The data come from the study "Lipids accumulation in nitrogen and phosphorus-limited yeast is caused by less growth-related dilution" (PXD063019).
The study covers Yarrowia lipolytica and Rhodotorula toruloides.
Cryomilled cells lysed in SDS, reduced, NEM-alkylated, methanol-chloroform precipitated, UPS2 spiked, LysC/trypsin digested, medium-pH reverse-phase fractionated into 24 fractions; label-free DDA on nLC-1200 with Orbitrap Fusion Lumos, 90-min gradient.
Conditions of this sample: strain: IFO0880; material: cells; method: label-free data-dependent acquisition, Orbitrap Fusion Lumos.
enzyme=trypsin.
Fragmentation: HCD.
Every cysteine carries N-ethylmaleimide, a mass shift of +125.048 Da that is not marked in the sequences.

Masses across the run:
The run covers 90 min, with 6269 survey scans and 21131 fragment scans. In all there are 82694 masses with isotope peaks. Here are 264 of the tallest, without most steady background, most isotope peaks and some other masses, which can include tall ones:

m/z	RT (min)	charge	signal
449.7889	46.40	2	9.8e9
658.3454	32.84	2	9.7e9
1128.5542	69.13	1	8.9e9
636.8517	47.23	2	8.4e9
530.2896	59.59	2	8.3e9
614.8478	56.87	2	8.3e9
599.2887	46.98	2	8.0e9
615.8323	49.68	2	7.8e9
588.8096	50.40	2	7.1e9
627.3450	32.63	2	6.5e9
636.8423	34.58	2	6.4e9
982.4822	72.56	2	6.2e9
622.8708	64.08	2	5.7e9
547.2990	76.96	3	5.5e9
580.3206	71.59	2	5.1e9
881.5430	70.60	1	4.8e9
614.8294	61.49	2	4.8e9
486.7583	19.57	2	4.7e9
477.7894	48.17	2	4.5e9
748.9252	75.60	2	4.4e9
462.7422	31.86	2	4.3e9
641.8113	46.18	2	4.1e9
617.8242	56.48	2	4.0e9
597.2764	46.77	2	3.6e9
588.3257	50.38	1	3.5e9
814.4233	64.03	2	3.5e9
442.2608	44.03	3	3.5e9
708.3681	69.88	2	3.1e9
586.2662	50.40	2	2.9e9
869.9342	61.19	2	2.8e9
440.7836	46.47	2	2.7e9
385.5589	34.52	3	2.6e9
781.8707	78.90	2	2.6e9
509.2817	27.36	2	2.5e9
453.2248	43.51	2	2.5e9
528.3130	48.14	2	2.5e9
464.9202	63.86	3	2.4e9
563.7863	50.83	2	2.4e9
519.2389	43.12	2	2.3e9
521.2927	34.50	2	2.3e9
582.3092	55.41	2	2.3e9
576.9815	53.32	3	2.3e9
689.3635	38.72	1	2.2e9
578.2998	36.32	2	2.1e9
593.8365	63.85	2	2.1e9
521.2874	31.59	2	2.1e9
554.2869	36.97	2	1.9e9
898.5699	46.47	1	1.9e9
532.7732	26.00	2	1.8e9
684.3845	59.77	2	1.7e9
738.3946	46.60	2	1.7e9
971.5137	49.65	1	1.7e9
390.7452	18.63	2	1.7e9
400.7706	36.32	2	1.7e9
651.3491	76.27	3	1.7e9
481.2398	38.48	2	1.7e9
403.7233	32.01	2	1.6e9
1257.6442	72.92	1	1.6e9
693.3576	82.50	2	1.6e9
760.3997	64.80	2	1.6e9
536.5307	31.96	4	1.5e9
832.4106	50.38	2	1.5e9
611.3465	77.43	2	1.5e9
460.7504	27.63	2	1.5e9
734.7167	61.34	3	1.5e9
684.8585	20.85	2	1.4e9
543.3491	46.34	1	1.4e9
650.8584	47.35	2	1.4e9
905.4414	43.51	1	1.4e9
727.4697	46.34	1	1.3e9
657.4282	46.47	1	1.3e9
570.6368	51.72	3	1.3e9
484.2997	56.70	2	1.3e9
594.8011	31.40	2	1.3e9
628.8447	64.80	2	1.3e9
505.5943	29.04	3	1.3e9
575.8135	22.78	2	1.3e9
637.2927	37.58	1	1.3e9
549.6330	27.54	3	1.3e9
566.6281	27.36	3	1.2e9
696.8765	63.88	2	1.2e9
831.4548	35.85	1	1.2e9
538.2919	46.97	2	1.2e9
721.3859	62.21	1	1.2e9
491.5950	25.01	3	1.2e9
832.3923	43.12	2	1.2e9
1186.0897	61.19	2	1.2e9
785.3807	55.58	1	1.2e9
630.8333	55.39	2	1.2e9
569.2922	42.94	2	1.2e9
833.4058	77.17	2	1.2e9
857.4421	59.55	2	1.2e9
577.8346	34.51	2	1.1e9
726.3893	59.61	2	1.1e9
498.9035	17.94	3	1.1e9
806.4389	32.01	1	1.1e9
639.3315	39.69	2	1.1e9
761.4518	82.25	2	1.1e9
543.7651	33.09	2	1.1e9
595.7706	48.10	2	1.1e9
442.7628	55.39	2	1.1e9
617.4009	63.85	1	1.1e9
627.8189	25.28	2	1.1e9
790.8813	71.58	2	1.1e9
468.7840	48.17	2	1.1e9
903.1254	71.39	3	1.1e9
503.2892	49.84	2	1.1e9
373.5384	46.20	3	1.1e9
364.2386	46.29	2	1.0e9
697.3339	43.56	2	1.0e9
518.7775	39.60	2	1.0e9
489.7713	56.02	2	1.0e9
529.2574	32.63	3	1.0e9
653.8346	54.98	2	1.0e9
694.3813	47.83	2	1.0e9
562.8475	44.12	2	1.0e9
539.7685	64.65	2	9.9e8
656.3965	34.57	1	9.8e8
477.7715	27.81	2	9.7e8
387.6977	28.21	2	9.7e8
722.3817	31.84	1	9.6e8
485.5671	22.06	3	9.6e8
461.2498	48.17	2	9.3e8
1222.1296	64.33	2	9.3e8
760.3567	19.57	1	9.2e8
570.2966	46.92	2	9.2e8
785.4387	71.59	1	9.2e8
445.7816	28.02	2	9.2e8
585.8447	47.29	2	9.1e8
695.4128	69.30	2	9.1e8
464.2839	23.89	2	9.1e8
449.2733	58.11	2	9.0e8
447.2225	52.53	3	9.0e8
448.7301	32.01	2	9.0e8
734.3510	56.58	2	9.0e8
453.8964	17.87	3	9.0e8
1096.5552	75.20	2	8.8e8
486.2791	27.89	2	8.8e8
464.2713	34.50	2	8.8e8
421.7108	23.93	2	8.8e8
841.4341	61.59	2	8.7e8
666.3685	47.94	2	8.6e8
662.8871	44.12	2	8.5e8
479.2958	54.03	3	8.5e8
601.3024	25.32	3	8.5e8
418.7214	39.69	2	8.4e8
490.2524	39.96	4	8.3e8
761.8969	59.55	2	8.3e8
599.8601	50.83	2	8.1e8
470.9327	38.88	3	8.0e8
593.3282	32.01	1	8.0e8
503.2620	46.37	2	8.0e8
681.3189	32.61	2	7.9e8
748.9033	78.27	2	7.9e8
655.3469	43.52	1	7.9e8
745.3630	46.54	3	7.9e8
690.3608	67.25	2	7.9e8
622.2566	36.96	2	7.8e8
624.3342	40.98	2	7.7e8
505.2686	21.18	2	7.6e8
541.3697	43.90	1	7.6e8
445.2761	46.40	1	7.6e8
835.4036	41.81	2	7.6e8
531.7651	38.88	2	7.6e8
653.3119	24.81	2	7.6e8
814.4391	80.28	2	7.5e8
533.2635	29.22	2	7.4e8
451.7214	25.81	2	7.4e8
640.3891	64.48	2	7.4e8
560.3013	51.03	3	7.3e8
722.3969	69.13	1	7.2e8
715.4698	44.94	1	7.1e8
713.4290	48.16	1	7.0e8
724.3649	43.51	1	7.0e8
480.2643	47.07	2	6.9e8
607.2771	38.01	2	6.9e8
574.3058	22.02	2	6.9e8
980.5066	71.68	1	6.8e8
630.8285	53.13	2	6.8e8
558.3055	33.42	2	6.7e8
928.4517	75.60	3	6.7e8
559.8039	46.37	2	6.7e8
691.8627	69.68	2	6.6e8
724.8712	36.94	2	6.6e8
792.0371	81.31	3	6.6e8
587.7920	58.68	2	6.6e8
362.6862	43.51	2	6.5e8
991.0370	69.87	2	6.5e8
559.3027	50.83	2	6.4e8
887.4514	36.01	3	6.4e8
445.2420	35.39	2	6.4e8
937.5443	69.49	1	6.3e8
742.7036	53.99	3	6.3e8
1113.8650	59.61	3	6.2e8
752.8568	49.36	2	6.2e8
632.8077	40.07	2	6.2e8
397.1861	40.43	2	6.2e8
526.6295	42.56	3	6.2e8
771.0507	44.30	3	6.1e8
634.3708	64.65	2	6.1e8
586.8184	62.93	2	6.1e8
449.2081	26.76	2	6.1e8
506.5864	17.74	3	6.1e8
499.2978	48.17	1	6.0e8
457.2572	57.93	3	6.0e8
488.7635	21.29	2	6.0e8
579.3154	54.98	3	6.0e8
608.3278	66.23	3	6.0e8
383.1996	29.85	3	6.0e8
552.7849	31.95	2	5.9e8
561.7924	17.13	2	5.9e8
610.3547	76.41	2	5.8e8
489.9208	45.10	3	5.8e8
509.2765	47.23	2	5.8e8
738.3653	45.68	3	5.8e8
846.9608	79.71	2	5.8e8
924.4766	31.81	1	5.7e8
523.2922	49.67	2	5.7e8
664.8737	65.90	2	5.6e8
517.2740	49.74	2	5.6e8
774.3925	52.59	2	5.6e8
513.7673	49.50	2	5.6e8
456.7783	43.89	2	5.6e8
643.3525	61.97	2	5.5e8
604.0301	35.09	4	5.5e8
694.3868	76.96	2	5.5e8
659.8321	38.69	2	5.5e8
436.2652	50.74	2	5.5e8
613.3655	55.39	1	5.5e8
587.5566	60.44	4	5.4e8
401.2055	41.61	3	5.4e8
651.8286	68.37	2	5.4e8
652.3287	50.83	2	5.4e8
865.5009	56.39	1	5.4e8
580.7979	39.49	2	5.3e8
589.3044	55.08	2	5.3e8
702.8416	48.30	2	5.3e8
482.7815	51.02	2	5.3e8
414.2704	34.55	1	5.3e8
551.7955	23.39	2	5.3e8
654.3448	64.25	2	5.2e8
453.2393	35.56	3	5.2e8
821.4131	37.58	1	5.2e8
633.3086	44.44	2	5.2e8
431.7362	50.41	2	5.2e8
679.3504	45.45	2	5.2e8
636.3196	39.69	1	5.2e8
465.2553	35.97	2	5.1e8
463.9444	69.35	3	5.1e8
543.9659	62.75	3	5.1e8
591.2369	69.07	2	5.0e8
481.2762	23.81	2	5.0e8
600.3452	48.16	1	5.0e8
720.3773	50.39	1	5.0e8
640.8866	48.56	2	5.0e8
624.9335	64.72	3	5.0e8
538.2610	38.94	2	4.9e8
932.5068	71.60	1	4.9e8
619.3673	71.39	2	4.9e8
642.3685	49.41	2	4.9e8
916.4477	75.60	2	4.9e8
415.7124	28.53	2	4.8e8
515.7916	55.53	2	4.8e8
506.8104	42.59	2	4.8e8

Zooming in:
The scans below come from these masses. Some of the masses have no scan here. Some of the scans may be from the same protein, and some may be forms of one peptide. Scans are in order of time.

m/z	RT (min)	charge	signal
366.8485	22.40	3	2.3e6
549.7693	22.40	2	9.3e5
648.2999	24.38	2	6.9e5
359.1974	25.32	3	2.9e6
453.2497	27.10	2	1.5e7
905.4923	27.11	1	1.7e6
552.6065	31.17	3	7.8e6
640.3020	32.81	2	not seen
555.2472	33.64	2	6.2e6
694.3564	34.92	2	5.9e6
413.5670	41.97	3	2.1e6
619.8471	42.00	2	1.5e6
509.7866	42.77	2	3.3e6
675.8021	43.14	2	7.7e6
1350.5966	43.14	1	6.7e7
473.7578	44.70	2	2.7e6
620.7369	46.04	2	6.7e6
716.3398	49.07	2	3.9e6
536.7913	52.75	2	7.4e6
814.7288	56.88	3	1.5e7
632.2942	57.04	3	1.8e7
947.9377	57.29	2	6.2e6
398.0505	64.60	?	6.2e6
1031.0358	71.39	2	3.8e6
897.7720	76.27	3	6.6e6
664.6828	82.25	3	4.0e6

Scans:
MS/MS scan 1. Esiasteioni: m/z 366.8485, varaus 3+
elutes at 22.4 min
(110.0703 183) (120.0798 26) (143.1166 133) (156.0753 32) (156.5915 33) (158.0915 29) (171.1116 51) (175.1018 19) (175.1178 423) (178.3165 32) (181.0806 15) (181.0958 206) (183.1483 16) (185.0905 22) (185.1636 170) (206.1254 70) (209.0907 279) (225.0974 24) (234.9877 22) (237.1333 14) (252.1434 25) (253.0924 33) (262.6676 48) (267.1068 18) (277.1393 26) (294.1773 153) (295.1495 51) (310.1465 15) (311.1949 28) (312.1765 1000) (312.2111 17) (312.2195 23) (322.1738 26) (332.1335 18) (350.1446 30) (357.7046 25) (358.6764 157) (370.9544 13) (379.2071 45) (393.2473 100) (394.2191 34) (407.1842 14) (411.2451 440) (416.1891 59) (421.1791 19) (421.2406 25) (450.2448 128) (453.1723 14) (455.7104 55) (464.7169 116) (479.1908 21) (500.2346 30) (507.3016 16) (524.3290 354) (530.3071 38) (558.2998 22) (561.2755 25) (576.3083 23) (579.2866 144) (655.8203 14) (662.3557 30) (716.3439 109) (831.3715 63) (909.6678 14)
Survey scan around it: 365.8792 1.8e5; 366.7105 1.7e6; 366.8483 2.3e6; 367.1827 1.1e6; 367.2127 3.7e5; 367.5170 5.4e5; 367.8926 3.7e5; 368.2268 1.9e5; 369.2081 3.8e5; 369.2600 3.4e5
Peak labels: y1 = 175.1178 | imm H = 110.0703 | y6 2+ = 358.6764 | y5 = 579.2866 | a2 = 143.1166 | y4 = 450.2448 | y8 2+ = 464.7169 | y6 = 716.3439 | y7 = 831.3715 | y7 2+ = 416.1891 | y8-H2O 2+ = 455.7104 | b2 = 171.1116 | y3 = 379.2071 | int. PDH = 350.1446 | y9 2+ = 500.2346 | y1-NH3 = 158.0915 | imm F = 120.0798 | y5-H2O = 561.2755 | int. APDH = 421.1791 | y8 3+ = 310.1465 | y7-H2O 2+ = 407.1842 | int. DHEA = 453.1723
Potential peptides:
#1 VAPDHEAFGR 0.99

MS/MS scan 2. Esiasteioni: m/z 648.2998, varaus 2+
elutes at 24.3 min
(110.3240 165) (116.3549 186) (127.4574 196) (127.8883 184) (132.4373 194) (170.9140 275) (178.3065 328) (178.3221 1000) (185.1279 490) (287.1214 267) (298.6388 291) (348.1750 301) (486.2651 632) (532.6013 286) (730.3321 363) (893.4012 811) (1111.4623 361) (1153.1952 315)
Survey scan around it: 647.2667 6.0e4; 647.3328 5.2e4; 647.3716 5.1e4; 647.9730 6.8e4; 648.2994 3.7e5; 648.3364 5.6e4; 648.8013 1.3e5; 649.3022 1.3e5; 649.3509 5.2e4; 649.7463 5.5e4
Peak labels: y7 = 893.4012 | y4 = 486.2651 | b2 = 185.1279 | y6 = 730.3321 | y9 = 1111.4623
Potential peptides:
#1 LAAM[+15.9949]YDEPNQK 0.90

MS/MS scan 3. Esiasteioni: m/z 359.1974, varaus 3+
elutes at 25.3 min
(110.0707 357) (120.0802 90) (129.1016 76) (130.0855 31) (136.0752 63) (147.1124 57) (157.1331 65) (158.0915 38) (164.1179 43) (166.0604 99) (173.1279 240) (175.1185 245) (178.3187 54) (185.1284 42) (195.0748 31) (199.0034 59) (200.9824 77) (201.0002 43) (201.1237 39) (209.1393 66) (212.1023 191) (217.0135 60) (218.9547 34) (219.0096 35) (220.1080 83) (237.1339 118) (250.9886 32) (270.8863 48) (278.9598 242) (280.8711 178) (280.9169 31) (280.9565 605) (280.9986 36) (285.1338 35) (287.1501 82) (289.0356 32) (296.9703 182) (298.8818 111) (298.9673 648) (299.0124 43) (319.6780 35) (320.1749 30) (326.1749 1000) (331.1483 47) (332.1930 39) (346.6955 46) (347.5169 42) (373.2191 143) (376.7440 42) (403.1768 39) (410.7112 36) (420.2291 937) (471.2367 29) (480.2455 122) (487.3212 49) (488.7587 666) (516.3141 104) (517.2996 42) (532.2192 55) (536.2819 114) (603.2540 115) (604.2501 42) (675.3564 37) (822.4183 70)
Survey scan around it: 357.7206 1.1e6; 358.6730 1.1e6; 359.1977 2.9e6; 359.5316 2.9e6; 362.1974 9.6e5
Peak labels: y7 3+ = 326.1749 | y6 2+ = 420.2291 | y7 2+ = 488.7587 | imm H = 110.0707 | y1 = 175.1185 | y3 = 373.2191 | y7-NH3 2+ = 480.2455 | b2 = 237.1339 | y4 = 536.2819 | imm F = 120.0802 | y6-NH3 = 822.4183 | a2 = 209.1393 | imm Y = 136.0752 | y5 2+ = 346.6955 | y1-NH3 = 158.0915 | y5-NH3 = 675.3564
Potential peptides:
#1 VHFRYPTR 0.98

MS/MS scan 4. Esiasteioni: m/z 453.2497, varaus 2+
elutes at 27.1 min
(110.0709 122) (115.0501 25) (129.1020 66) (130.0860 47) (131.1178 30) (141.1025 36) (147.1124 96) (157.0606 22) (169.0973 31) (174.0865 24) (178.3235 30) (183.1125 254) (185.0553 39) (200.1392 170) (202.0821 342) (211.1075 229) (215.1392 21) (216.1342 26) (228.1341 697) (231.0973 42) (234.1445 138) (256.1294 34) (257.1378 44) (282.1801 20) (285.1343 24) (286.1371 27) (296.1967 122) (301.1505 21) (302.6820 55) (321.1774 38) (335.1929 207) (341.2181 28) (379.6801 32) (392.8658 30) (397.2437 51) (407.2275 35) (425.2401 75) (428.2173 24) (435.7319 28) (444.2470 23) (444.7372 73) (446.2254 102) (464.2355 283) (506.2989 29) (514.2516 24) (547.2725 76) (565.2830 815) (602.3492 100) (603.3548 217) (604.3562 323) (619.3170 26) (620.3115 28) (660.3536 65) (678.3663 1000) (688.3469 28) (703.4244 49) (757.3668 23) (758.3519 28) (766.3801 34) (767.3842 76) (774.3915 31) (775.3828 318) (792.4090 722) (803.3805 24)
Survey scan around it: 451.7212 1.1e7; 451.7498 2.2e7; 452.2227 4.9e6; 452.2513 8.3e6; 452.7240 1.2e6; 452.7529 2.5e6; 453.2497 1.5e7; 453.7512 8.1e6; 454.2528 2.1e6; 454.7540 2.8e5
Peak labels: y6 = 678.3663 | y5 = 565.2830 | y7 = 792.4090 | b2 = 228.1341 | y7-NH3 = 775.3828 | y4 = 464.2355 | b2-NH3 = 211.1075 | y3 = 335.1929 | a2 = 200.1392 | y2 = 234.1445 | y4-H2O = 446.2254 | y1 = 147.1124 | y5-H2O = 547.2725 | b4-NH3 = 425.2401 | prec-NH3 2+ = 444.7372 | y1-H2O = 129.1020 | y6-H2O = 660.3536 | y1-NH3 = 130.0860 | int. TE = 231.0973 | y7-H2O = 774.3915 | b3 = 341.2181 | y2-H2O = 216.1342 | prec-H2O 2+ = 444.2470 | int. IT = 215.1392
Potential peptides:
#1 LNITETSK 0.99

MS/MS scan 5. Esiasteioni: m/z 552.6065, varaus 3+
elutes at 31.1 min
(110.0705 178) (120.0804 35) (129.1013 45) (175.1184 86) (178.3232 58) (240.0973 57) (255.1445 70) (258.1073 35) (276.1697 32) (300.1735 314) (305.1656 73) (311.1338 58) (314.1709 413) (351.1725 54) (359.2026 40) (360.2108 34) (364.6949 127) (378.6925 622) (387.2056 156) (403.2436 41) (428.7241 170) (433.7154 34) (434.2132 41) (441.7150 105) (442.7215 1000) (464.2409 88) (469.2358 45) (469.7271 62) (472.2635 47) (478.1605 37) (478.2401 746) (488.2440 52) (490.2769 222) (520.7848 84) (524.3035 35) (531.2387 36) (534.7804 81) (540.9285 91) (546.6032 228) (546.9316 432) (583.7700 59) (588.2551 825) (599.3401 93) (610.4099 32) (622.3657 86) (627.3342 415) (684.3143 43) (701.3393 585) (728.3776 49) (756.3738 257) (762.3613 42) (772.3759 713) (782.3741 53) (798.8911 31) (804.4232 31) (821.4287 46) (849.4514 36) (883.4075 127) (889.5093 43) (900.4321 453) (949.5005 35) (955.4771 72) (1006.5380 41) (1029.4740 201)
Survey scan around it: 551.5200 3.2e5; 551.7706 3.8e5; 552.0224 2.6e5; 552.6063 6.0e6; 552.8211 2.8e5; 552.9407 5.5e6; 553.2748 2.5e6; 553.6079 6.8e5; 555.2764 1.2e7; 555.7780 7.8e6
Peak labels: b7 2+ = 442.7215 | y4 = 588.2551 | b8 2+ = 478.2401 | y6 = 772.3759 | b6 2+ = 378.6925 | y5 = 701.3393 | y7 = 900.4321 | prec-NH3 3+ = 546.9316 | b5 = 627.3342 | b5 2+ = 314.1709 | b6 = 756.3738 | prec-H2O 3+ = 546.6032 | b4 = 490.2769 | y8 = 1029.4740 | imm H = 110.0705 | y7-NH3 = 883.4075 | a5 = 599.3401 | y1 = 175.1184 | b9 2+ = 534.7804 | b5-H2O 2+ = 305.1656 | b8 = 955.4771 | b8-NH3 2+ = 469.7271 | y9 2+ = 583.7700 | int. EQ-H2O = 240.0973 | y5 2+ = 351.1725 | a6 = 728.3776 | b4-H2O = 472.2635 | b8-H2O 2+ = 469.2358 | y5-NH3 = 684.3143 | b3 = 403.2436 | y3 = 531.2387 | b2-NH3 2+ = 120.0804 | int. EQ = 258.1073 | b7-H2O 2+ = 433.7154
Potential peptides:
#1 RVFSHEQAIGQCR 0.99

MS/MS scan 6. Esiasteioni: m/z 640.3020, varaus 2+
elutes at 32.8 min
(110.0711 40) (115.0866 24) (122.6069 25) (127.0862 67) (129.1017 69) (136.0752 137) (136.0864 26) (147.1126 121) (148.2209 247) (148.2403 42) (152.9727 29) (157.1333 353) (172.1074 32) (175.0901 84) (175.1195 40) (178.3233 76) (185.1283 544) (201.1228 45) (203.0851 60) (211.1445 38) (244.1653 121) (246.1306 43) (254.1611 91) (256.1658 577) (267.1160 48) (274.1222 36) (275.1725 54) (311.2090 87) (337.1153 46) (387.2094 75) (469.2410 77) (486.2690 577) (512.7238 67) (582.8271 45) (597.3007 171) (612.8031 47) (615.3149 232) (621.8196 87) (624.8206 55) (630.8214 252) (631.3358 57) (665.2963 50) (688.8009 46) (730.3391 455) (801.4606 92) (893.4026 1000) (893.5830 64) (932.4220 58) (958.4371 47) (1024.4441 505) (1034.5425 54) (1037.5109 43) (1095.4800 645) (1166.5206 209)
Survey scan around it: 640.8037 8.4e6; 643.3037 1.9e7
Relative to scan 2, the neutral mass is about 16.00 Da lighter. The peaks in common include that scan's b2, y4, y6 and y7. Shifted by that mass: scan 2's y9 to 1095.4800.
Peak labels: y7 = 893.4026 | y9 = 1095.4800 | b3 = 256.1658 | y4 = 486.2690 | b2 = 185.1283 | y8 = 1024.4441 | y6 = 730.3391 | a2 = 157.1333 | y5 = 615.3149 | y10 = 1166.5206 | y5-H2O = 597.3007 | imm Y = 136.0752 | y1 = 147.1126 | int. AM-CO = 175.0901 | y4-NH3 = 469.2410 | b4 = 387.2094 | y1-H2O = 129.1017 | y8 2+ = 512.7238 | int. AM = 203.0851 | y2 = 275.1725 | b6 = 665.2963 | int. AAM = 274.1222
Potential peptides:
#1 LAAMYDEPNQK 0.99

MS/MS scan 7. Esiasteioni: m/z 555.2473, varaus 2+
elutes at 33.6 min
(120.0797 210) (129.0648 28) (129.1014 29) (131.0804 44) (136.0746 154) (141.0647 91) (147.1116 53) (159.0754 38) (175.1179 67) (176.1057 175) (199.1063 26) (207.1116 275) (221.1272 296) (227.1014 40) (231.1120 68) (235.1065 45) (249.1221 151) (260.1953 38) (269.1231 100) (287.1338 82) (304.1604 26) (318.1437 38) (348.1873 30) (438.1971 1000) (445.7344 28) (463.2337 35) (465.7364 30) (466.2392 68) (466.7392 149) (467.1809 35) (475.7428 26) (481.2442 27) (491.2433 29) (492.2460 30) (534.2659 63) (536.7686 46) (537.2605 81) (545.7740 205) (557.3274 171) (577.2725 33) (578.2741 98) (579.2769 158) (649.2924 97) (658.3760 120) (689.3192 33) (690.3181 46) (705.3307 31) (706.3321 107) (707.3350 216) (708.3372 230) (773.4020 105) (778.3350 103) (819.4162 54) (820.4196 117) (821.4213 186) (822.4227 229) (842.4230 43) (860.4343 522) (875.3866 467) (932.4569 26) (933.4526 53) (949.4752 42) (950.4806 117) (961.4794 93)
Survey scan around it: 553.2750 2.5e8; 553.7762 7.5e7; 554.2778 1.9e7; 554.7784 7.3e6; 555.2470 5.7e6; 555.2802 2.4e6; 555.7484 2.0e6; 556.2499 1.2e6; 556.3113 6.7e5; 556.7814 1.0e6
Peak labels: y8 2+ = 438.1971 | y8 = 875.3866 | a2 = 207.1116 | imm Y = 136.0746 | y7 = 778.3350 | y6 = 649.2924 | y5 = 534.2659 | y1 = 147.1116 | b2 = 235.1065 | y4 = 348.1873 | y1-H2O = 129.1014
Potential peptides:
#1 AYPEDWGGSK 0.95
Likely interfering peptide: FTSDTPAEIK, charge 2, m/z 554.78; its peaks: b2 = 249.1221 | y2 = 260.1953 | y5 = 557.3274 | y6 = 658.3760 | y7 = 773.4020 | y8 = 860.4343 | y9 = 961.4794

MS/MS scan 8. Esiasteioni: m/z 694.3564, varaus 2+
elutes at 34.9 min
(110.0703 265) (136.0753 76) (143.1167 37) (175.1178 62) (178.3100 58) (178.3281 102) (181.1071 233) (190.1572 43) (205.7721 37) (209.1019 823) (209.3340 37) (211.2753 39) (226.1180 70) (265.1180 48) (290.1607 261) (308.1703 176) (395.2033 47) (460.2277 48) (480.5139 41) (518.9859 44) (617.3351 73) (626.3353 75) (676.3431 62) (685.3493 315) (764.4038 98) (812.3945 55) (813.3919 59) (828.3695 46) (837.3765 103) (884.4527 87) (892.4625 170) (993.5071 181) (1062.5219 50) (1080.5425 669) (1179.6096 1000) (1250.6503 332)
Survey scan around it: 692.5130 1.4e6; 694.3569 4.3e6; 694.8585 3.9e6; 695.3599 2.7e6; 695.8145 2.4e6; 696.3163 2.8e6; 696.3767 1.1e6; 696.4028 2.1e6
Peak labels: y12 = 1179.6096 | b2 = 209.1019 | y11 = 1080.5425 | y13 = 1250.6503 | prec-H2O 2+ = 685.3493 | imm H = 110.0703 | b3-H2O = 290.1607 | a2 = 181.1071 | y10 = 993.5071 | b3 = 308.1703 | y9 = 892.4625 | y7 = 764.4038 | b9 = 884.4527 | y6 = 617.3351 | y1 = 175.1178 | y11-H2O = 1062.5219 | b4 = 395.2033
Potential peptides:
#1 HAVSTGAFLQGGSR 0.99

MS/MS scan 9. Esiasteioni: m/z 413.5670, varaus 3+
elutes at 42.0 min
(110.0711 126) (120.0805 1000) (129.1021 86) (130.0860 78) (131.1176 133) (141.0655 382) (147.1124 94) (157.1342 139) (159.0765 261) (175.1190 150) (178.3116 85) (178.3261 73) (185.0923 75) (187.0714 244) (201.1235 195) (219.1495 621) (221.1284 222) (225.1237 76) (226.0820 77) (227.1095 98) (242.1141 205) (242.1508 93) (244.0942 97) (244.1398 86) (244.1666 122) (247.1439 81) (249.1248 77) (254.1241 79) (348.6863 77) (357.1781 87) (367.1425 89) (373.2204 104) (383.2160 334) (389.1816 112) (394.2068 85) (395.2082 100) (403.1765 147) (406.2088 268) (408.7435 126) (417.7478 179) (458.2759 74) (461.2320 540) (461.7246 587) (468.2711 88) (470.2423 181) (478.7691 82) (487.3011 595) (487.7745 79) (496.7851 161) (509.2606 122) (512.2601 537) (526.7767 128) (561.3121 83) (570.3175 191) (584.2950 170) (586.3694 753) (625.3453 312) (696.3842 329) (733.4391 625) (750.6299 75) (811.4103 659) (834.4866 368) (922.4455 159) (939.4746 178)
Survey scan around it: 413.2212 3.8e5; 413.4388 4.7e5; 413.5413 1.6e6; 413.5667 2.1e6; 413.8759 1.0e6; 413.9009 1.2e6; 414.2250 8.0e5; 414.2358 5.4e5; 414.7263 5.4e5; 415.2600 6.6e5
Peak labels: imm F = 120.0805 | y5 = 586.3694 | y6 = 733.4391 | a2 = 219.1495 | y4 = 487.3011 | y7 = 834.4866 | y10 2+ = 570.3175 | y7 2+ = 417.7478 | y9 2+ = 496.7851 | y7-H2O 2+ = 408.7435 | y2 = 244.1666 | y1 = 147.1124 | y8 2+ = 468.2711 | y1-H2O = 129.1021 | y10-H2O 2+ = 561.3121 | b2 = 247.1439 | y9-H2O 2+ = 487.7745 | y1-NH3 = 130.0860
Potential peptides:
#1 VFGTTFVSRPK 0.99
Likely interfering peptide: ADLQDAIEHAR, charge 3, m/z 413.54; its peaks: y1 = 175.1190 | b2 = 187.0714 | y3 = 383.2160 | y4 = 512.2601 | y5 = 625.3453 | y6 = 696.3842 | y7 = 811.4103 | y8 = 939.4746

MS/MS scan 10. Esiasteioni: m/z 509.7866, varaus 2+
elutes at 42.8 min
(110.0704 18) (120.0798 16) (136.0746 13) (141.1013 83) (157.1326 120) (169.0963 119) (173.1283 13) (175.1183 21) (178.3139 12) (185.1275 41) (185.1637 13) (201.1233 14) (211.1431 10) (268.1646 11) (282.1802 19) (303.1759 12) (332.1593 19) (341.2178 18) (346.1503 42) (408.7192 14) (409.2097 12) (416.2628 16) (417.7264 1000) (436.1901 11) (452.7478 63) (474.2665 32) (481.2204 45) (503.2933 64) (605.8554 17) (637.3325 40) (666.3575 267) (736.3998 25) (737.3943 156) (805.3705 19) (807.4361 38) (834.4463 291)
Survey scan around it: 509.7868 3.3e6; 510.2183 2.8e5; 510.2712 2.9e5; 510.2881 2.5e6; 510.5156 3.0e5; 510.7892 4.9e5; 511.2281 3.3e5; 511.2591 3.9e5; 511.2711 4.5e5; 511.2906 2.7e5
Peak labels: y7 2+ = 417.7264 | y7 = 834.4463 | y5 = 666.3575 | y6 = 737.3943 | a2 = 157.1326 | int. PA = 169.0963 | int. PA-CO = 141.1013 | y4 = 503.2933 | b2 = 185.1275 | y8 2+ = 474.2665 | y1 = 175.1183 | int. PAY = 332.1593 | b3 = 282.1802 | y3 = 416.2628 | y7-H2O 2+ = 408.7192 | int. SL = 201.1233 | int. SL-CO = 173.1283 | imm Y = 136.0746 | y7-NH3 2+ = 409.2097 | y2 = 303.1759 | int. LP = 211.1431
Potential peptides:
#1 ALPAYSLQR 0.99

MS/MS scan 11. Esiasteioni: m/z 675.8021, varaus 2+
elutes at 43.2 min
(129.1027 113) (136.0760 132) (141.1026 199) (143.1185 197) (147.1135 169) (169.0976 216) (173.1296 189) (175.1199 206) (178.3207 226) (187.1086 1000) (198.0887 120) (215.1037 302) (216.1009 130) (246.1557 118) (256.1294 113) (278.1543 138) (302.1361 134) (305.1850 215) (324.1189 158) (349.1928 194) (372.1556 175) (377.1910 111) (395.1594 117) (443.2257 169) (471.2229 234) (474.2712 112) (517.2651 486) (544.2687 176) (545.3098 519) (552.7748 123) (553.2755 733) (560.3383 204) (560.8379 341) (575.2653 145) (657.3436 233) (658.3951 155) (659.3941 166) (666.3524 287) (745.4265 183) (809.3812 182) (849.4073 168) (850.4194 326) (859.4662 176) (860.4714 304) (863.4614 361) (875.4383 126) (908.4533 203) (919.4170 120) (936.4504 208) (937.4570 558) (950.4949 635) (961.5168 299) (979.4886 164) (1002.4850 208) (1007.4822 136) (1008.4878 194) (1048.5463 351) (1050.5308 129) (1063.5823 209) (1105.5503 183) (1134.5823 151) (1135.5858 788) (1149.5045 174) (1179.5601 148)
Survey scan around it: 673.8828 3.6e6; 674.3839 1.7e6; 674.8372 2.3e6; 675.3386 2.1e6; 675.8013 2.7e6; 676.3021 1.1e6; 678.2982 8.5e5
Peak labels: y5 = 545.3098 | y3 = 349.1928 | y1 = 147.1135 | y2 = 278.1543 | imm Y = 136.0760 | y8 = 875.4383 | y1-H2O = 129.1027
Potential peptides:
#1 [-17.0265]-QYSNNDTPVAMK 0.90
Likely interfering peptide: DVSSTNSLAEVAR, charge 2, m/z 674.84; its peaks: y1 = 175.1199 | b2 = 215.1037 | y2 = 246.1557 | b3 = 302.1361 | y4 = 474.2712 | y6 = 658.3951 | y7 = 745.4265 | y8 = 859.4662 | y11 = 1134.5823

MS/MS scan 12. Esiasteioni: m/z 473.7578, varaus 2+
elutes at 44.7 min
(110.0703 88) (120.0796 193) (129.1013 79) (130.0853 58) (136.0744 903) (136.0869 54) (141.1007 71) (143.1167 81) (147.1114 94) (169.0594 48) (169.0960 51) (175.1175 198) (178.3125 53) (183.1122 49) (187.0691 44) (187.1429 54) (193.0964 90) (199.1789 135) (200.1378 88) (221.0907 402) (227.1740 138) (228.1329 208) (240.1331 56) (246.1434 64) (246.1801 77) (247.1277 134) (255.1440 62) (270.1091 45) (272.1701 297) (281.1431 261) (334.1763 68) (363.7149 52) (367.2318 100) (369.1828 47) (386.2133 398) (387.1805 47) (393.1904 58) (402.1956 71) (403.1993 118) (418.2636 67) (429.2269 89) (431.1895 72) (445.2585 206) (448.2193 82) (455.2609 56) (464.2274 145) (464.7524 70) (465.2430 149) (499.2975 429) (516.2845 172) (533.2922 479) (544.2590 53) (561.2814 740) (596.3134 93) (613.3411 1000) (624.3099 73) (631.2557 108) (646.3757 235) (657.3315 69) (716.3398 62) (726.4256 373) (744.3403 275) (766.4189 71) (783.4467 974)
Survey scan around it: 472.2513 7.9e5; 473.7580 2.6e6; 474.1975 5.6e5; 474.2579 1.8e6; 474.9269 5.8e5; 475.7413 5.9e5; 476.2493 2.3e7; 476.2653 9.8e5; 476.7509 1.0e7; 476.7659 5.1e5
Peak labels: y5 = 613.3411 | y7 = 783.4467 | imm Y = 136.0744 | y4 = 499.2975 | b2 = 221.0907 | y3 = 386.2133 | y6 = 726.4256 | y2 = 272.1701 | int. LN = 228.1329 | y1 = 175.1175 | prec-NH3 2+ = 465.2430 | y5-NH3 = 596.3134 | a2 = 193.0964 | int. LN-CO = 200.1378 | b4 = 448.2193 | b4-NH3 = 431.1895 | y7-NH3 = 766.4189 | prec-H2O 2+ = 464.7524 | b6-H2O = 657.3315 | b3 = 334.1763 | y2-NH3 = 255.1440 | int. LNLN = 455.2609 | y6 2+ = 363.7149 | y3-NH3 = 369.1828
Potential peptides:
#1 YGLNLNPR 0.99

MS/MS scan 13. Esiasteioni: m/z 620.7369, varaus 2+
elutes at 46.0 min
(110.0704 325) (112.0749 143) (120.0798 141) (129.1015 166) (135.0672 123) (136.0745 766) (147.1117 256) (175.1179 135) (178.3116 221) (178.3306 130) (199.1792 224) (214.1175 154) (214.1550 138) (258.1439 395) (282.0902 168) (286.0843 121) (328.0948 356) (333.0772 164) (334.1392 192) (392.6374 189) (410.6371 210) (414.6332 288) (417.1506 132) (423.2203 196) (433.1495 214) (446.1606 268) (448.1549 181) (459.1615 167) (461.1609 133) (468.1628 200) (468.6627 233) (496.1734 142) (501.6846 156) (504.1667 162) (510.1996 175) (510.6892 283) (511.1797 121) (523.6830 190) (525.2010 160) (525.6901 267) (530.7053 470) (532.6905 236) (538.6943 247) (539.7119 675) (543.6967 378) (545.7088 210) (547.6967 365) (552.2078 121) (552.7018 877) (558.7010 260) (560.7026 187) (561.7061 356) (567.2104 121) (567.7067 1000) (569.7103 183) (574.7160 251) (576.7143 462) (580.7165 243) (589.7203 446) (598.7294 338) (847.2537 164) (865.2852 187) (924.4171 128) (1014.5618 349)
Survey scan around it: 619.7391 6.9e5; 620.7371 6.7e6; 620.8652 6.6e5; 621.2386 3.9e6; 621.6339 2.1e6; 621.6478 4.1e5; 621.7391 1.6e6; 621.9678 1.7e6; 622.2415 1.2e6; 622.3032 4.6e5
Peak labels: none made
Potential peptides: unassigned

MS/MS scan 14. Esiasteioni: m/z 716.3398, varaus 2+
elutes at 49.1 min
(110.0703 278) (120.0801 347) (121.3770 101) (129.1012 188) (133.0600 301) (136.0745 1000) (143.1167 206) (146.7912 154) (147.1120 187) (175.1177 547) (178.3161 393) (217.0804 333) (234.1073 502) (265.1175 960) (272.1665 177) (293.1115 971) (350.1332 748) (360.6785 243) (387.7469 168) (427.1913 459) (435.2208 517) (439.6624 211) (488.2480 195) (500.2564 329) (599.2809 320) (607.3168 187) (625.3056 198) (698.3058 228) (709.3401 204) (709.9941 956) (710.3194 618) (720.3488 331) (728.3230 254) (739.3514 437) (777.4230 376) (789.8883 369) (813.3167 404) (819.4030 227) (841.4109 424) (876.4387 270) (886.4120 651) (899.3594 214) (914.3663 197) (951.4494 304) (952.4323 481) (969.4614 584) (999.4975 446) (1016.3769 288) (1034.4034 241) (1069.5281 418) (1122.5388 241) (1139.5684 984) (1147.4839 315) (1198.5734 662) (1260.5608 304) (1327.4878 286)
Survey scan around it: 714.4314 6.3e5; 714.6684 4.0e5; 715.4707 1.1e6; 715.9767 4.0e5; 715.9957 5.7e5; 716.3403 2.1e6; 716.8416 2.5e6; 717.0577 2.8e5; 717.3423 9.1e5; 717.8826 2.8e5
Peak labels: imm Y = 136.0745 | y10 = 1139.5684 | b2 = 293.1115 | a2 = 265.1175 | b3 = 350.1332 | b10 = 1198.5734 | y6-H2O = 710.3194 | y8 = 969.4614 | y2 = 234.1073 | y8-NH3 = 952.4323 | y7 = 841.4109 | b9 = 1069.5281 | y2-NH3 = 217.0804 | y5 = 599.2809 | y8-H2O = 951.4494 | y1 = 133.0600 | imm H = 110.0703 | y6 = 728.3230 | y10-NH3 = 1122.5388
Potential peptides:
#1 YEGIQLEHVETN 0.99

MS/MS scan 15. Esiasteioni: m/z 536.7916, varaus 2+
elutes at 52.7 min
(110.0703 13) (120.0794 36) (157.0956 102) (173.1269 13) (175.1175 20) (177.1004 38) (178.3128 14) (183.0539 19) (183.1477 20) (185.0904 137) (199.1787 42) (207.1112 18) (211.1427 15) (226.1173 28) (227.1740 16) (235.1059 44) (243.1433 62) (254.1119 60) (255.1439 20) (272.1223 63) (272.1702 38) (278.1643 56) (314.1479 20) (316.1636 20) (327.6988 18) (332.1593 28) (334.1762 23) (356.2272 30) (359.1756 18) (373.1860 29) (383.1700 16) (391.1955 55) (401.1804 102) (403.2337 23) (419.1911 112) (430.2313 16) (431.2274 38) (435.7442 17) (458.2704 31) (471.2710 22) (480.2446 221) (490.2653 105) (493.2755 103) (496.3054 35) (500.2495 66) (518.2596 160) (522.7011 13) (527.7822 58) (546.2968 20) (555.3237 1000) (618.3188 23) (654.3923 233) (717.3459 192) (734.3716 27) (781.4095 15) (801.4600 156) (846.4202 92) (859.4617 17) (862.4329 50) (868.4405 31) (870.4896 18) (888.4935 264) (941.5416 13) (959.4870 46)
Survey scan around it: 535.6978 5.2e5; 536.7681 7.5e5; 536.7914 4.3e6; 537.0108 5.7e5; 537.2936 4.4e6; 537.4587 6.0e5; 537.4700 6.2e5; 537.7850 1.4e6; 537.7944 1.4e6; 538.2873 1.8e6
Peak labels: y5 = 555.3237 | y8 = 888.4935 | y6 = 654.3923 | b5 = 518.2596 | y7 = 801.4600 | b2 = 185.0904 | b4 = 419.1911 | a5 = 490.2653 | y9 2+ = 493.2755 | b4-H2O = 401.1804 | a2 = 157.0956 | b5-H2O = 500.2495 | b3 = 272.1223 | b3-H2O = 254.1119 | prec-H2O 2+ = 527.7822 | y5 2+ = 278.1643 | a4 = 391.1955 | int. SF = 235.1059 | y2 = 272.1702 | int. PSFV = 431.2274 | imm F = 120.0794 | y4 = 458.2704 | int. PSF = 332.1593 | int. SFV = 334.1762 | y1 = 175.1175 | int. PSF-H2O = 314.1479 | int. SFV-H2O = 316.1636 | y2-NH3 = 255.1439 | y6 2+ = 327.6988 | int. SF-CO = 207.1112 | y8-H2O = 870.4896 | y8-H2O 2+ = 435.7442
Potential peptides:
#1 SPSFVPSVPR 0.99

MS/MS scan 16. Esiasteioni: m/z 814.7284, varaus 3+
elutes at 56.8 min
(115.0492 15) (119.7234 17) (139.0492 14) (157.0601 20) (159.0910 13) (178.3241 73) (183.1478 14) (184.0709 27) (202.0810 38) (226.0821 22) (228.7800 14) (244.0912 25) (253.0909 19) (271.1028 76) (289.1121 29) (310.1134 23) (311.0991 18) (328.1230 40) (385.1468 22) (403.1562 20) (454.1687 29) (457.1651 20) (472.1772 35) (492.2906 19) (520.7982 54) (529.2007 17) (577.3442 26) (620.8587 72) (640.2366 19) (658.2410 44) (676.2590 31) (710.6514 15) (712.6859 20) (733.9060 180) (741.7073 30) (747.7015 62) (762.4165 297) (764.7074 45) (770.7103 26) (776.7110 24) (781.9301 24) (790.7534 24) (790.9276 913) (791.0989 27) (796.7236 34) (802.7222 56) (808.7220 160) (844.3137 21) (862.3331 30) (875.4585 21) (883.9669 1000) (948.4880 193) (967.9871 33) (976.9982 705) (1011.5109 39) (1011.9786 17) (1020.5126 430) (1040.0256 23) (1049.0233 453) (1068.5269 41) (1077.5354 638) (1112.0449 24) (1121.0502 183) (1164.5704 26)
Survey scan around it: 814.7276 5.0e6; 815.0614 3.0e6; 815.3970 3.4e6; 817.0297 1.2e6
Peak labels: y18 2+ = 883.9669 | y17 2+ = 790.9276 | y20 2+ = 976.9982 | y23 2+ = 1077.5354 | y22 2+ = 1049.0233 | y21 2+ = 1020.5126 | y16 2+ = 762.4165 | y19 2+ = 948.4880 | y24 2+ = 1121.0502 | y15 2+ = 733.9060 | prec-H2O 3+ = 808.7220 | b4-H2O = 271.1028 | y13 2+ = 620.8587 | y24 3+ = 747.7015 | y11 2+ = 520.7982 | b9-H2O = 658.2410 | y23-H2O 2+ = 1068.5269 | b5-H2O = 328.1230 | y21-H2O 2+ = 1011.5109 | b3 = 202.0810 | b7-H2O = 472.1772 | y20-H2O 2+ = 967.9871 | b9 = 676.2590 | b10 = 862.3331 | b4 = 289.1121 | b3-H2O = 184.0709 | y12 2+ = 577.3442 | y25 2+ = 1164.5704 | y25 3+ = 776.7110 | y24-H2O 2+ = 1112.0449 | y22-H2O 2+ = 1040.0256 | b6-H2O = 385.1468 | b10-H2O = 844.3137 | y18-NH3 2+ = 875.4585 | b6 = 403.1562 | y10 2+ = 492.2906 | b8-H2O = 529.2007 | b2 = 115.0492 | imm W = 159.0910
Potential peptides:
#1 GGSSGGSGEWGGPESLGAGASGIVRPR 0.99

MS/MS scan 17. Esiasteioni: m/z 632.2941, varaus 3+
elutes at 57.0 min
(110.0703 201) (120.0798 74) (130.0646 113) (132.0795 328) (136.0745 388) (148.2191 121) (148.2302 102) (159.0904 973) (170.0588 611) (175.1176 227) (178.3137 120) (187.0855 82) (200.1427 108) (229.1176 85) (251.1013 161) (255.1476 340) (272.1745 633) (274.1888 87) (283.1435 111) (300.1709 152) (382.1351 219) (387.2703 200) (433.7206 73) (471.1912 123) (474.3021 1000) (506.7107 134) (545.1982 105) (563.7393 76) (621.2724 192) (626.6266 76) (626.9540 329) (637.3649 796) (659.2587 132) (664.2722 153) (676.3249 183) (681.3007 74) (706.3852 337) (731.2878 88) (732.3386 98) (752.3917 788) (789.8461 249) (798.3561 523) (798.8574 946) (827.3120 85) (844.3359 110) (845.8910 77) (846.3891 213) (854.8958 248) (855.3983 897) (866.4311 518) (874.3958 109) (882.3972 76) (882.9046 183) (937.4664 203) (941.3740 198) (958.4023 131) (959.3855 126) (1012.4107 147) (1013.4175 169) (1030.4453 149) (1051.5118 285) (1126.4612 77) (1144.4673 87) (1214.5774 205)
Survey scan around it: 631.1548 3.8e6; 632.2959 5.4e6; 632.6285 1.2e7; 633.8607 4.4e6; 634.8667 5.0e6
Peak labels: y4 = 474.3021 | imm W = 159.0904 | y13 2+ M+1 = 798.8574 | y5 = 637.3649 | y6 = 752.3917 | a2 = 272.1745 | y13 2+ = 798.3561 | y7 = 866.4311 | imm Y = 136.0745 | y9 = 1051.5118 | y13-NH3 2+ = 789.8461 | y14 2+ = 854.8958 | y1 = 175.1176 | int. DEH = 382.1351 | y14-NH3 2+ = 846.3891 | y10 = 1214.5774 | y8 = 937.4664 | imm H = 110.0703 | y3 = 387.2703 | b7-NH3 = 941.3740 | y11 2+ = 676.3249 | b8-NH3 M+1 = 1013.4175 | int. YS = 251.1013 | b2 = 300.1709 | b8-NH3 = 1012.4107 | b8-NH3 2+ = 506.7107 | b7 = 958.4023 | b7-NH3 2+ = 471.1912 | int. DEHY = 545.1982 | y2 = 274.1888 | int. LD = 229.1176 | b9-NH3 = 1126.4612 | y14-H2O 2+ = 845.8910 | b5 = 681.3007 | y7 2+ = 433.7206
Potential peptides:
#1 WLDEHYNANDYSIVR 0.99

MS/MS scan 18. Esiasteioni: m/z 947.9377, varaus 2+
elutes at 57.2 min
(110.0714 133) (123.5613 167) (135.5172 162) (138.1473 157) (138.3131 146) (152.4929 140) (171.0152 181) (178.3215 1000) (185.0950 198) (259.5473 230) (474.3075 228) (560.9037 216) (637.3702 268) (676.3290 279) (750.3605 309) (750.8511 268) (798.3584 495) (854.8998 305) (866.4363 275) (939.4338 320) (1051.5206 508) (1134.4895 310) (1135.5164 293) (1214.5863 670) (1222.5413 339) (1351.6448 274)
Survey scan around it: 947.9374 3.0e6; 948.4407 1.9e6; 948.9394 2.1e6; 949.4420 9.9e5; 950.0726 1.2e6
Same neutral mass as scan 17, in a different charge state and at about the same time. The peaks in common include scan 17's y4, y5, y7, y9, y10, y11 2+, y13 2+ and y14 2+.
Peak labels: y10 = 1214.5863 | y9 = 1051.5206 | y13 2+ = 798.3584 | prec-NH3 2+ = 939.4338 | y14 2+ = 854.8998 | y11 2+ = 676.3290 | y7 = 866.4363 | y11 = 1351.6448 | y5 = 637.3702 | y4 = 474.3075 | imm H = 110.0714
Potential peptides:
#1 WLDEHYNANDYSIVR 0.99

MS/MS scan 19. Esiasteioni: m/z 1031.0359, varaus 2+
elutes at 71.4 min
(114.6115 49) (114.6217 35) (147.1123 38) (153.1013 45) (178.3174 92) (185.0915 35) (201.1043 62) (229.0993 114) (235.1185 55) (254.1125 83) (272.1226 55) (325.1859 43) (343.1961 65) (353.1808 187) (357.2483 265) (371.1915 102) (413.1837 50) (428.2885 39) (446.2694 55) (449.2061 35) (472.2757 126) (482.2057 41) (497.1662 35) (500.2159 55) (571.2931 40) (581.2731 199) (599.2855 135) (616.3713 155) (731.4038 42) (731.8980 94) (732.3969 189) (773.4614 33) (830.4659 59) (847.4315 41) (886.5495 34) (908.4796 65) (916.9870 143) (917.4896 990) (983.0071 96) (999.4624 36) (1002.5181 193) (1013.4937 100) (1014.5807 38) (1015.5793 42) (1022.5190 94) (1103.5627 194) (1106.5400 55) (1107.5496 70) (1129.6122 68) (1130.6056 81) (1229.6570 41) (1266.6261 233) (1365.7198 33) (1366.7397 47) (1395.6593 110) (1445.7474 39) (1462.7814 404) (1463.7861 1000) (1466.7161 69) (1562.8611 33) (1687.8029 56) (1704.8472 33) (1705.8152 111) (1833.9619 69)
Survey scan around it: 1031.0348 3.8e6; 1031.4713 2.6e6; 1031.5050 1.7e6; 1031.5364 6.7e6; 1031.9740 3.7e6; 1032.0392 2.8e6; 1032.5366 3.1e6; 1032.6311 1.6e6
Peak labels: none made
Potential peptides: not identified

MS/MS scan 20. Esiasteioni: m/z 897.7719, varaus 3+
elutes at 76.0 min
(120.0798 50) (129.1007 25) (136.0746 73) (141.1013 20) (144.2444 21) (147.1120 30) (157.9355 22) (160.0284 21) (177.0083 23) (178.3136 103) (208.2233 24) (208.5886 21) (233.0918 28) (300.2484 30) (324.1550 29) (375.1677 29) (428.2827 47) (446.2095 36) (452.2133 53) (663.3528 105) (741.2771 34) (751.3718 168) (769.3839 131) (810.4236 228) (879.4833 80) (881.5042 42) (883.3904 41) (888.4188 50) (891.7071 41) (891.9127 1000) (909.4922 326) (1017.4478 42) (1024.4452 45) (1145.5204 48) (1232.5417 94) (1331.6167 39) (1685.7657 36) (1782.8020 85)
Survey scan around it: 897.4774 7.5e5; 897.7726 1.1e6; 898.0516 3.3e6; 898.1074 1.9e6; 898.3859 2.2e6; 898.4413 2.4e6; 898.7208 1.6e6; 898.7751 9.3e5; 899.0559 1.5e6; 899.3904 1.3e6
Peak labels: y15 2+ = 891.9127 | b9 = 909.4922 | b8 = 810.4236 | b7 = 663.3528 | y10 = 1232.5417 | y15 = 1782.8020 | int. PPEQ = 452.2133 | imm F = 120.0798 | y7 = 888.4188 | y9 = 1145.5204 | y8 = 1017.4478 | y15-NH3 2+ = 883.3904 | y11 = 1331.6167 | y3 = 446.2095 | y14 = 1685.7657 | y1 = 147.1120 | int. PPE = 324.1550 | y2 = 375.1677 | y1-H2O = 129.1007
Potential peptides:
#1 HNVALGAFVPPEQVSQEEIEAACK 0.99

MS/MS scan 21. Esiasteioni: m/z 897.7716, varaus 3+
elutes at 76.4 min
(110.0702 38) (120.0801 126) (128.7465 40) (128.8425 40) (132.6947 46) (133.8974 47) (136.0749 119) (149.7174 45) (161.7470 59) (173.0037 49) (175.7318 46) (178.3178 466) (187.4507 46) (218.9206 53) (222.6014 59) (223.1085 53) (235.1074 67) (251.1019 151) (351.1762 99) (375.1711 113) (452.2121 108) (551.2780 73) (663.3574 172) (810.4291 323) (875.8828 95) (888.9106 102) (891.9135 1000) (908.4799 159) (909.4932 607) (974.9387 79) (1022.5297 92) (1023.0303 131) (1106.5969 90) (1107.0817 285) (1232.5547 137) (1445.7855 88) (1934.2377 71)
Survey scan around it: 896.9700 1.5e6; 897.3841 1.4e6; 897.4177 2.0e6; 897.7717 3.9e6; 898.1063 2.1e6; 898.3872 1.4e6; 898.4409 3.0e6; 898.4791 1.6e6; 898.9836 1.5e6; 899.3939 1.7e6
The same precursor as scan 20 and at about the same time. The peaks in common include that scan's b7, b8, b9, y2, y10 and y15 2+.
Peak labels: y15 2+ = 891.9135 | b9 = 909.4932 | b8 = 810.4291 | b7 = 663.3574 | y10 = 1232.5547 | imm F = 120.0801 | y2 = 375.1711 | int. PPEQ = 452.2121 | b3 = 351.1762 | imm H = 110.0702
Potential peptides:
#1 HNVALGAFVPPEQVSQEEIEAACK 0.90

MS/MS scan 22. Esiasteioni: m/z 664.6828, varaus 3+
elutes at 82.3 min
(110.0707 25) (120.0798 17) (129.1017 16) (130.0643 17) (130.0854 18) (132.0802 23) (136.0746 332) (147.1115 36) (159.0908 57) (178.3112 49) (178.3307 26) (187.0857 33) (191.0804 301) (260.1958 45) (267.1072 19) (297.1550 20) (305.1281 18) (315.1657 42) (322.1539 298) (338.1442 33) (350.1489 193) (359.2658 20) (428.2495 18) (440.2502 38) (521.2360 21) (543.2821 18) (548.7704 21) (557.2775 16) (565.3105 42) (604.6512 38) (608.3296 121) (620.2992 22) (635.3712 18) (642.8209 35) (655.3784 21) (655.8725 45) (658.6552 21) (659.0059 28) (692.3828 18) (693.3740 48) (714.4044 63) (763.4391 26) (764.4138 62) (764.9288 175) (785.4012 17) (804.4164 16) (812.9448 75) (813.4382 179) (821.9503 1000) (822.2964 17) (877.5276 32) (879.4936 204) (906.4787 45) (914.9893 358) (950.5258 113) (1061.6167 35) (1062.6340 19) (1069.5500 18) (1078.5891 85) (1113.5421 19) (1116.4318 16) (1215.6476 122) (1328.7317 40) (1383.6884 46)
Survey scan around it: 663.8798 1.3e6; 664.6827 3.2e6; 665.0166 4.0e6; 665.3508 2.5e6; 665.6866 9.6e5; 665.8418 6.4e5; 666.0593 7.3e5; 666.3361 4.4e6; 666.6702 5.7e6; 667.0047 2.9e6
Peak labels: y14 2+ = 821.9503 | y15 2+ = 914.9893 | imm Y = 136.0746 | a2 = 322.1539 | y7 = 879.4936 | b2 = 350.1489 | y14-NH3 2+ = 813.4382 | y13 2+ = 764.9288 | y10 = 1215.6476 | y10 2+ = 608.3296 | y8 = 950.5258 | y9 = 1078.5891 | y14-H2O 2+ = 812.9448 | y12 2+ = 714.4044 | imm W = 159.0908 | y2 = 260.1958 | y15-NH3 2+ = 906.4787 | int. NTV = 315.1657 | y11 = 1328.7317 | y7 2+ = 440.2502 | y1 = 147.1115 | prec-NH3 3+ = 659.0059 | imm H = 110.0707 | int. PFFE = 521.2360 | int. QAP = 297.1550 | y3 = 359.2658 | b9 = 1113.5421 | y1-NH3 = 130.0854 | y5 = 635.3712 | int. NTVI = 428.2495 | imm F = 120.0798 | y1-H2O = 129.1017 | b9 2+ = 557.2775
Potential peptides:
#1 YWNTVIHQAPFFEVIK 0.99

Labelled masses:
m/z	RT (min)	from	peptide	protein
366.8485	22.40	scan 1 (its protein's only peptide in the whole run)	VAPDHEAFGR	Uncharacterized protein (A0A2T0A8Z4) (rests on one peptide)
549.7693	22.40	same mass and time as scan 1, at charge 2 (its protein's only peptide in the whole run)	VAPDHEAFGR	Uncharacterized protein (A0A2T0A8Z4) (rests on one peptide)
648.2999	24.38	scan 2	LAAM[+15.9949]YDEPNQK	BY PROTMAP: gi|472584894|gb|EMS22469.1| ATP-binding cassette, subfamily B (MDR/TAP), member 1 [Rhodosporidium toruloides NP11] gi|647400971|emb|CDR46869.1| RHTO0S13e02740g1_1 [Rhodosporidium torulo... (A0A0K3CVY7)
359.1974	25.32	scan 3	VHFRYPTR	BY PROTMAP: gi|472584894|gb|EMS22469.1| ATP-binding cassette, subfamily B (MDR/TAP), member 1 [Rhodosporidium toruloides NP11] gi|647400971|emb|CDR46869.1| RHTO0S13e02740g1_1 [Rhodosporidium torulo... (A0A0K3CVY7)
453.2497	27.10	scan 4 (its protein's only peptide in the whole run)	LNITETSK	FGENESH: predicted gene_8.247 protein (A0A0K3CMX0) (rests on one peptide)
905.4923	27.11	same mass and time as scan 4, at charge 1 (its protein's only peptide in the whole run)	LNITETSK	FGENESH: predicted gene_8.247 protein (A0A0K3CMX0) (rests on one peptide)
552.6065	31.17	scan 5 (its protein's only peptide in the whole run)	RVFSHEQAIGQCR	Prephenate dehydratase (A0A0K3CDJ8) (rests on one peptide)
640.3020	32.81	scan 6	LAAMYDEPNQK	BY PROTMAP: gi|472584894|gb|EMS22469.1| ATP-binding cassette, subfamily B (MDR/TAP), member 1 [Rhodosporidium toruloides NP11] gi|647400971|emb|CDR46869.1| RHTO0S13e02740g1_1 [Rhodosporidium torulo... (A0A0K3CVY7)
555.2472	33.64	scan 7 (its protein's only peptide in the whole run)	AYPEDWGGSK	BY PROTMAP: gi|472584081|gb|EMS21687.1| zinc finger, C2H2-type, Ino80 complex subunit Iec1 [Rhodosporidium toruloides NP11] gi|647394596|emb|CDR35827.1| RHTO0S01e07954g1_1 [Rhodosporidium toruloides] (A0A0K3CLK0) (rests on one peptide)
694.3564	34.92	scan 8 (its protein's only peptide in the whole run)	HAVSTGAFLQGGSR	Proteophosphoglycan ppg4 (A0A0K3CQK7) (rests on one peptide)
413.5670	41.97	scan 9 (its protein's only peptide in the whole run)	VFGTTFVSRPK	Ceramide very long chain fatty acid hydroxylase (A0A061AJN0) (rests on one peptide)
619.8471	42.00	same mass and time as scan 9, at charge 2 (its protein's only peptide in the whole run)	VFGTTFVSRPK	Ceramide very long chain fatty acid hydroxylase (A0A061AJN0) (rests on one peptide)
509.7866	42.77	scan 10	ALPAYSLQR	Autophagy-related protein 13 (A0A0K3CKG5)
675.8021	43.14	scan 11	[-17.0265]-QYSNNDTPVAMK	BY PROTMAP: gi|472582181|gb|EMS19877.1| elongation factor 1-gamma [Rhodosporidium toruloides NP11] gi|647399716|emb|CDR44662.1| RHTO0S09e07470g1_1 [Rhodosporidium toruloides] (A0A0K3CLU9)
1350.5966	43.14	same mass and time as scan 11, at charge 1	[-17.0265]-QYSNNDTPVAMK	BY PROTMAP: gi|472582181|gb|EMS19877.1| elongation factor 1-gamma [Rhodosporidium toruloides NP11] gi|647399716|emb|CDR44662.1| RHTO0S09e07470g1_1 [Rhodosporidium toruloides] (A0A0K3CLU9)
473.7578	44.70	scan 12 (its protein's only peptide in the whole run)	YGLNLNPR	BY PROTMAP: gi|342320809|gb|EGU12748.1| Protein FAM63B [Rhodotorula glutinis ATCC 204091] (A0A0K3CNW9) (rests on one peptide)
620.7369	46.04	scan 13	unlabelled	-
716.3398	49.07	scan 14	YEGIQLEHVETN	BY PROTMAP: gi|472582181|gb|EMS19877.1| elongation factor 1-gamma [Rhodosporidium toruloides NP11] gi|647399716|emb|CDR44662.1| RHTO0S09e07470g1_1 [Rhodosporidium toruloides] (A0A0K3CLU9)
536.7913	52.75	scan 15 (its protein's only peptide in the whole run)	SPSFVPSVPR	JmjC domain-containing protein (A0A0K3CDV1) (rests on one peptide)
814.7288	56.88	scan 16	GGSSGGSGEWGGPESLGAGASGIVRPR	Autophagy-related protein 13 (A0A0K3CKG5)
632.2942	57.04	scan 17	WLDEHYNANDYSIVR	BY PROTMAP: gi|472582181|gb|EMS19877.1| elongation factor 1-gamma [Rhodosporidium toruloides NP11] gi|647399716|emb|CDR44662.1| RHTO0S09e07470g1_1 [Rhodosporidium toruloides] (A0A0K3CLU9)
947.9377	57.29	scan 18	WLDEHYNANDYSIVR	BY PROTMAP: gi|472582181|gb|EMS19877.1| elongation factor 1-gamma [Rhodosporidium toruloides NP11] gi|647399716|emb|CDR44662.1| RHTO0S09e07470g1_1 [Rhodosporidium toruloides] (A0A0K3CLU9)
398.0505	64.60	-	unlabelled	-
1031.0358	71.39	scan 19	unlabelled	-
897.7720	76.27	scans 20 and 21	HNVALGAFVPPEQVSQEEIEAACK	BY PROTMAP: gi|472584894|gb|EMS22469.1| ATP-binding cassette, subfamily B (MDR/TAP), member 1 [Rhodosporidium toruloides NP11] gi|647400971|emb|CDR46869.1| RHTO0S13e02740g1_1 [Rhodosporidium torulo... (A0A0K3CVY7)
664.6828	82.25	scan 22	YWNTVIHQAPFFEVIK	BY PROTMAP: gi|472582181|gb|EMS19877.1| elongation factor 1-gamma [Rhodosporidium toruloides NP11] gi|647399716|emb|CDR44662.1| RHTO0S09e07470g1_1 [Rhodosporidium toruloides] (A0A0K3CLU9)

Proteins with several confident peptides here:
- Scans 2, 3, 6, 20 and 21: 3 peptides of BY PROTMAP: gi|472584894|gb|EMS22469.1| ATP-binding cassette, subfamily B (MDR/TAP), member 1 [Rhodosporidium toruloides NP11] gi|647400971|emb|CDR46869.1| RHTO0S13e02740g1_1 [Rhodosporidium torulo... (FGENESH: predicted gene_18.8, A0A0K3CVY7). These scans cover residues 438-448, 1240-1247 and 1329-1352 of its 1482 residues.
- Scans 10 and 16: 2 peptides of Autophagy-related protein 13 (FGENESH: predicted gene_6.489, A0A0K3CKG5). These scans cover residues 272-280 and 691-717 of its 1175 residues.
- Scans 11, 14, 17, 18 and 22: 4 peptides of BY PROTMAP: gi|472582181|gb|EMS19877.1| elongation factor 1-gamma [Rhodosporidium toruloides NP11] gi|647399716|emb|CDR44662.1| RHTO0S09e07470g1_1 [Rhodosporidium toruloides] (FGENESH: predicted gene_11.39, A0A0K3CLU9). These scans cover residues 24-35, 190-205 and 276-302 of its 410 residues.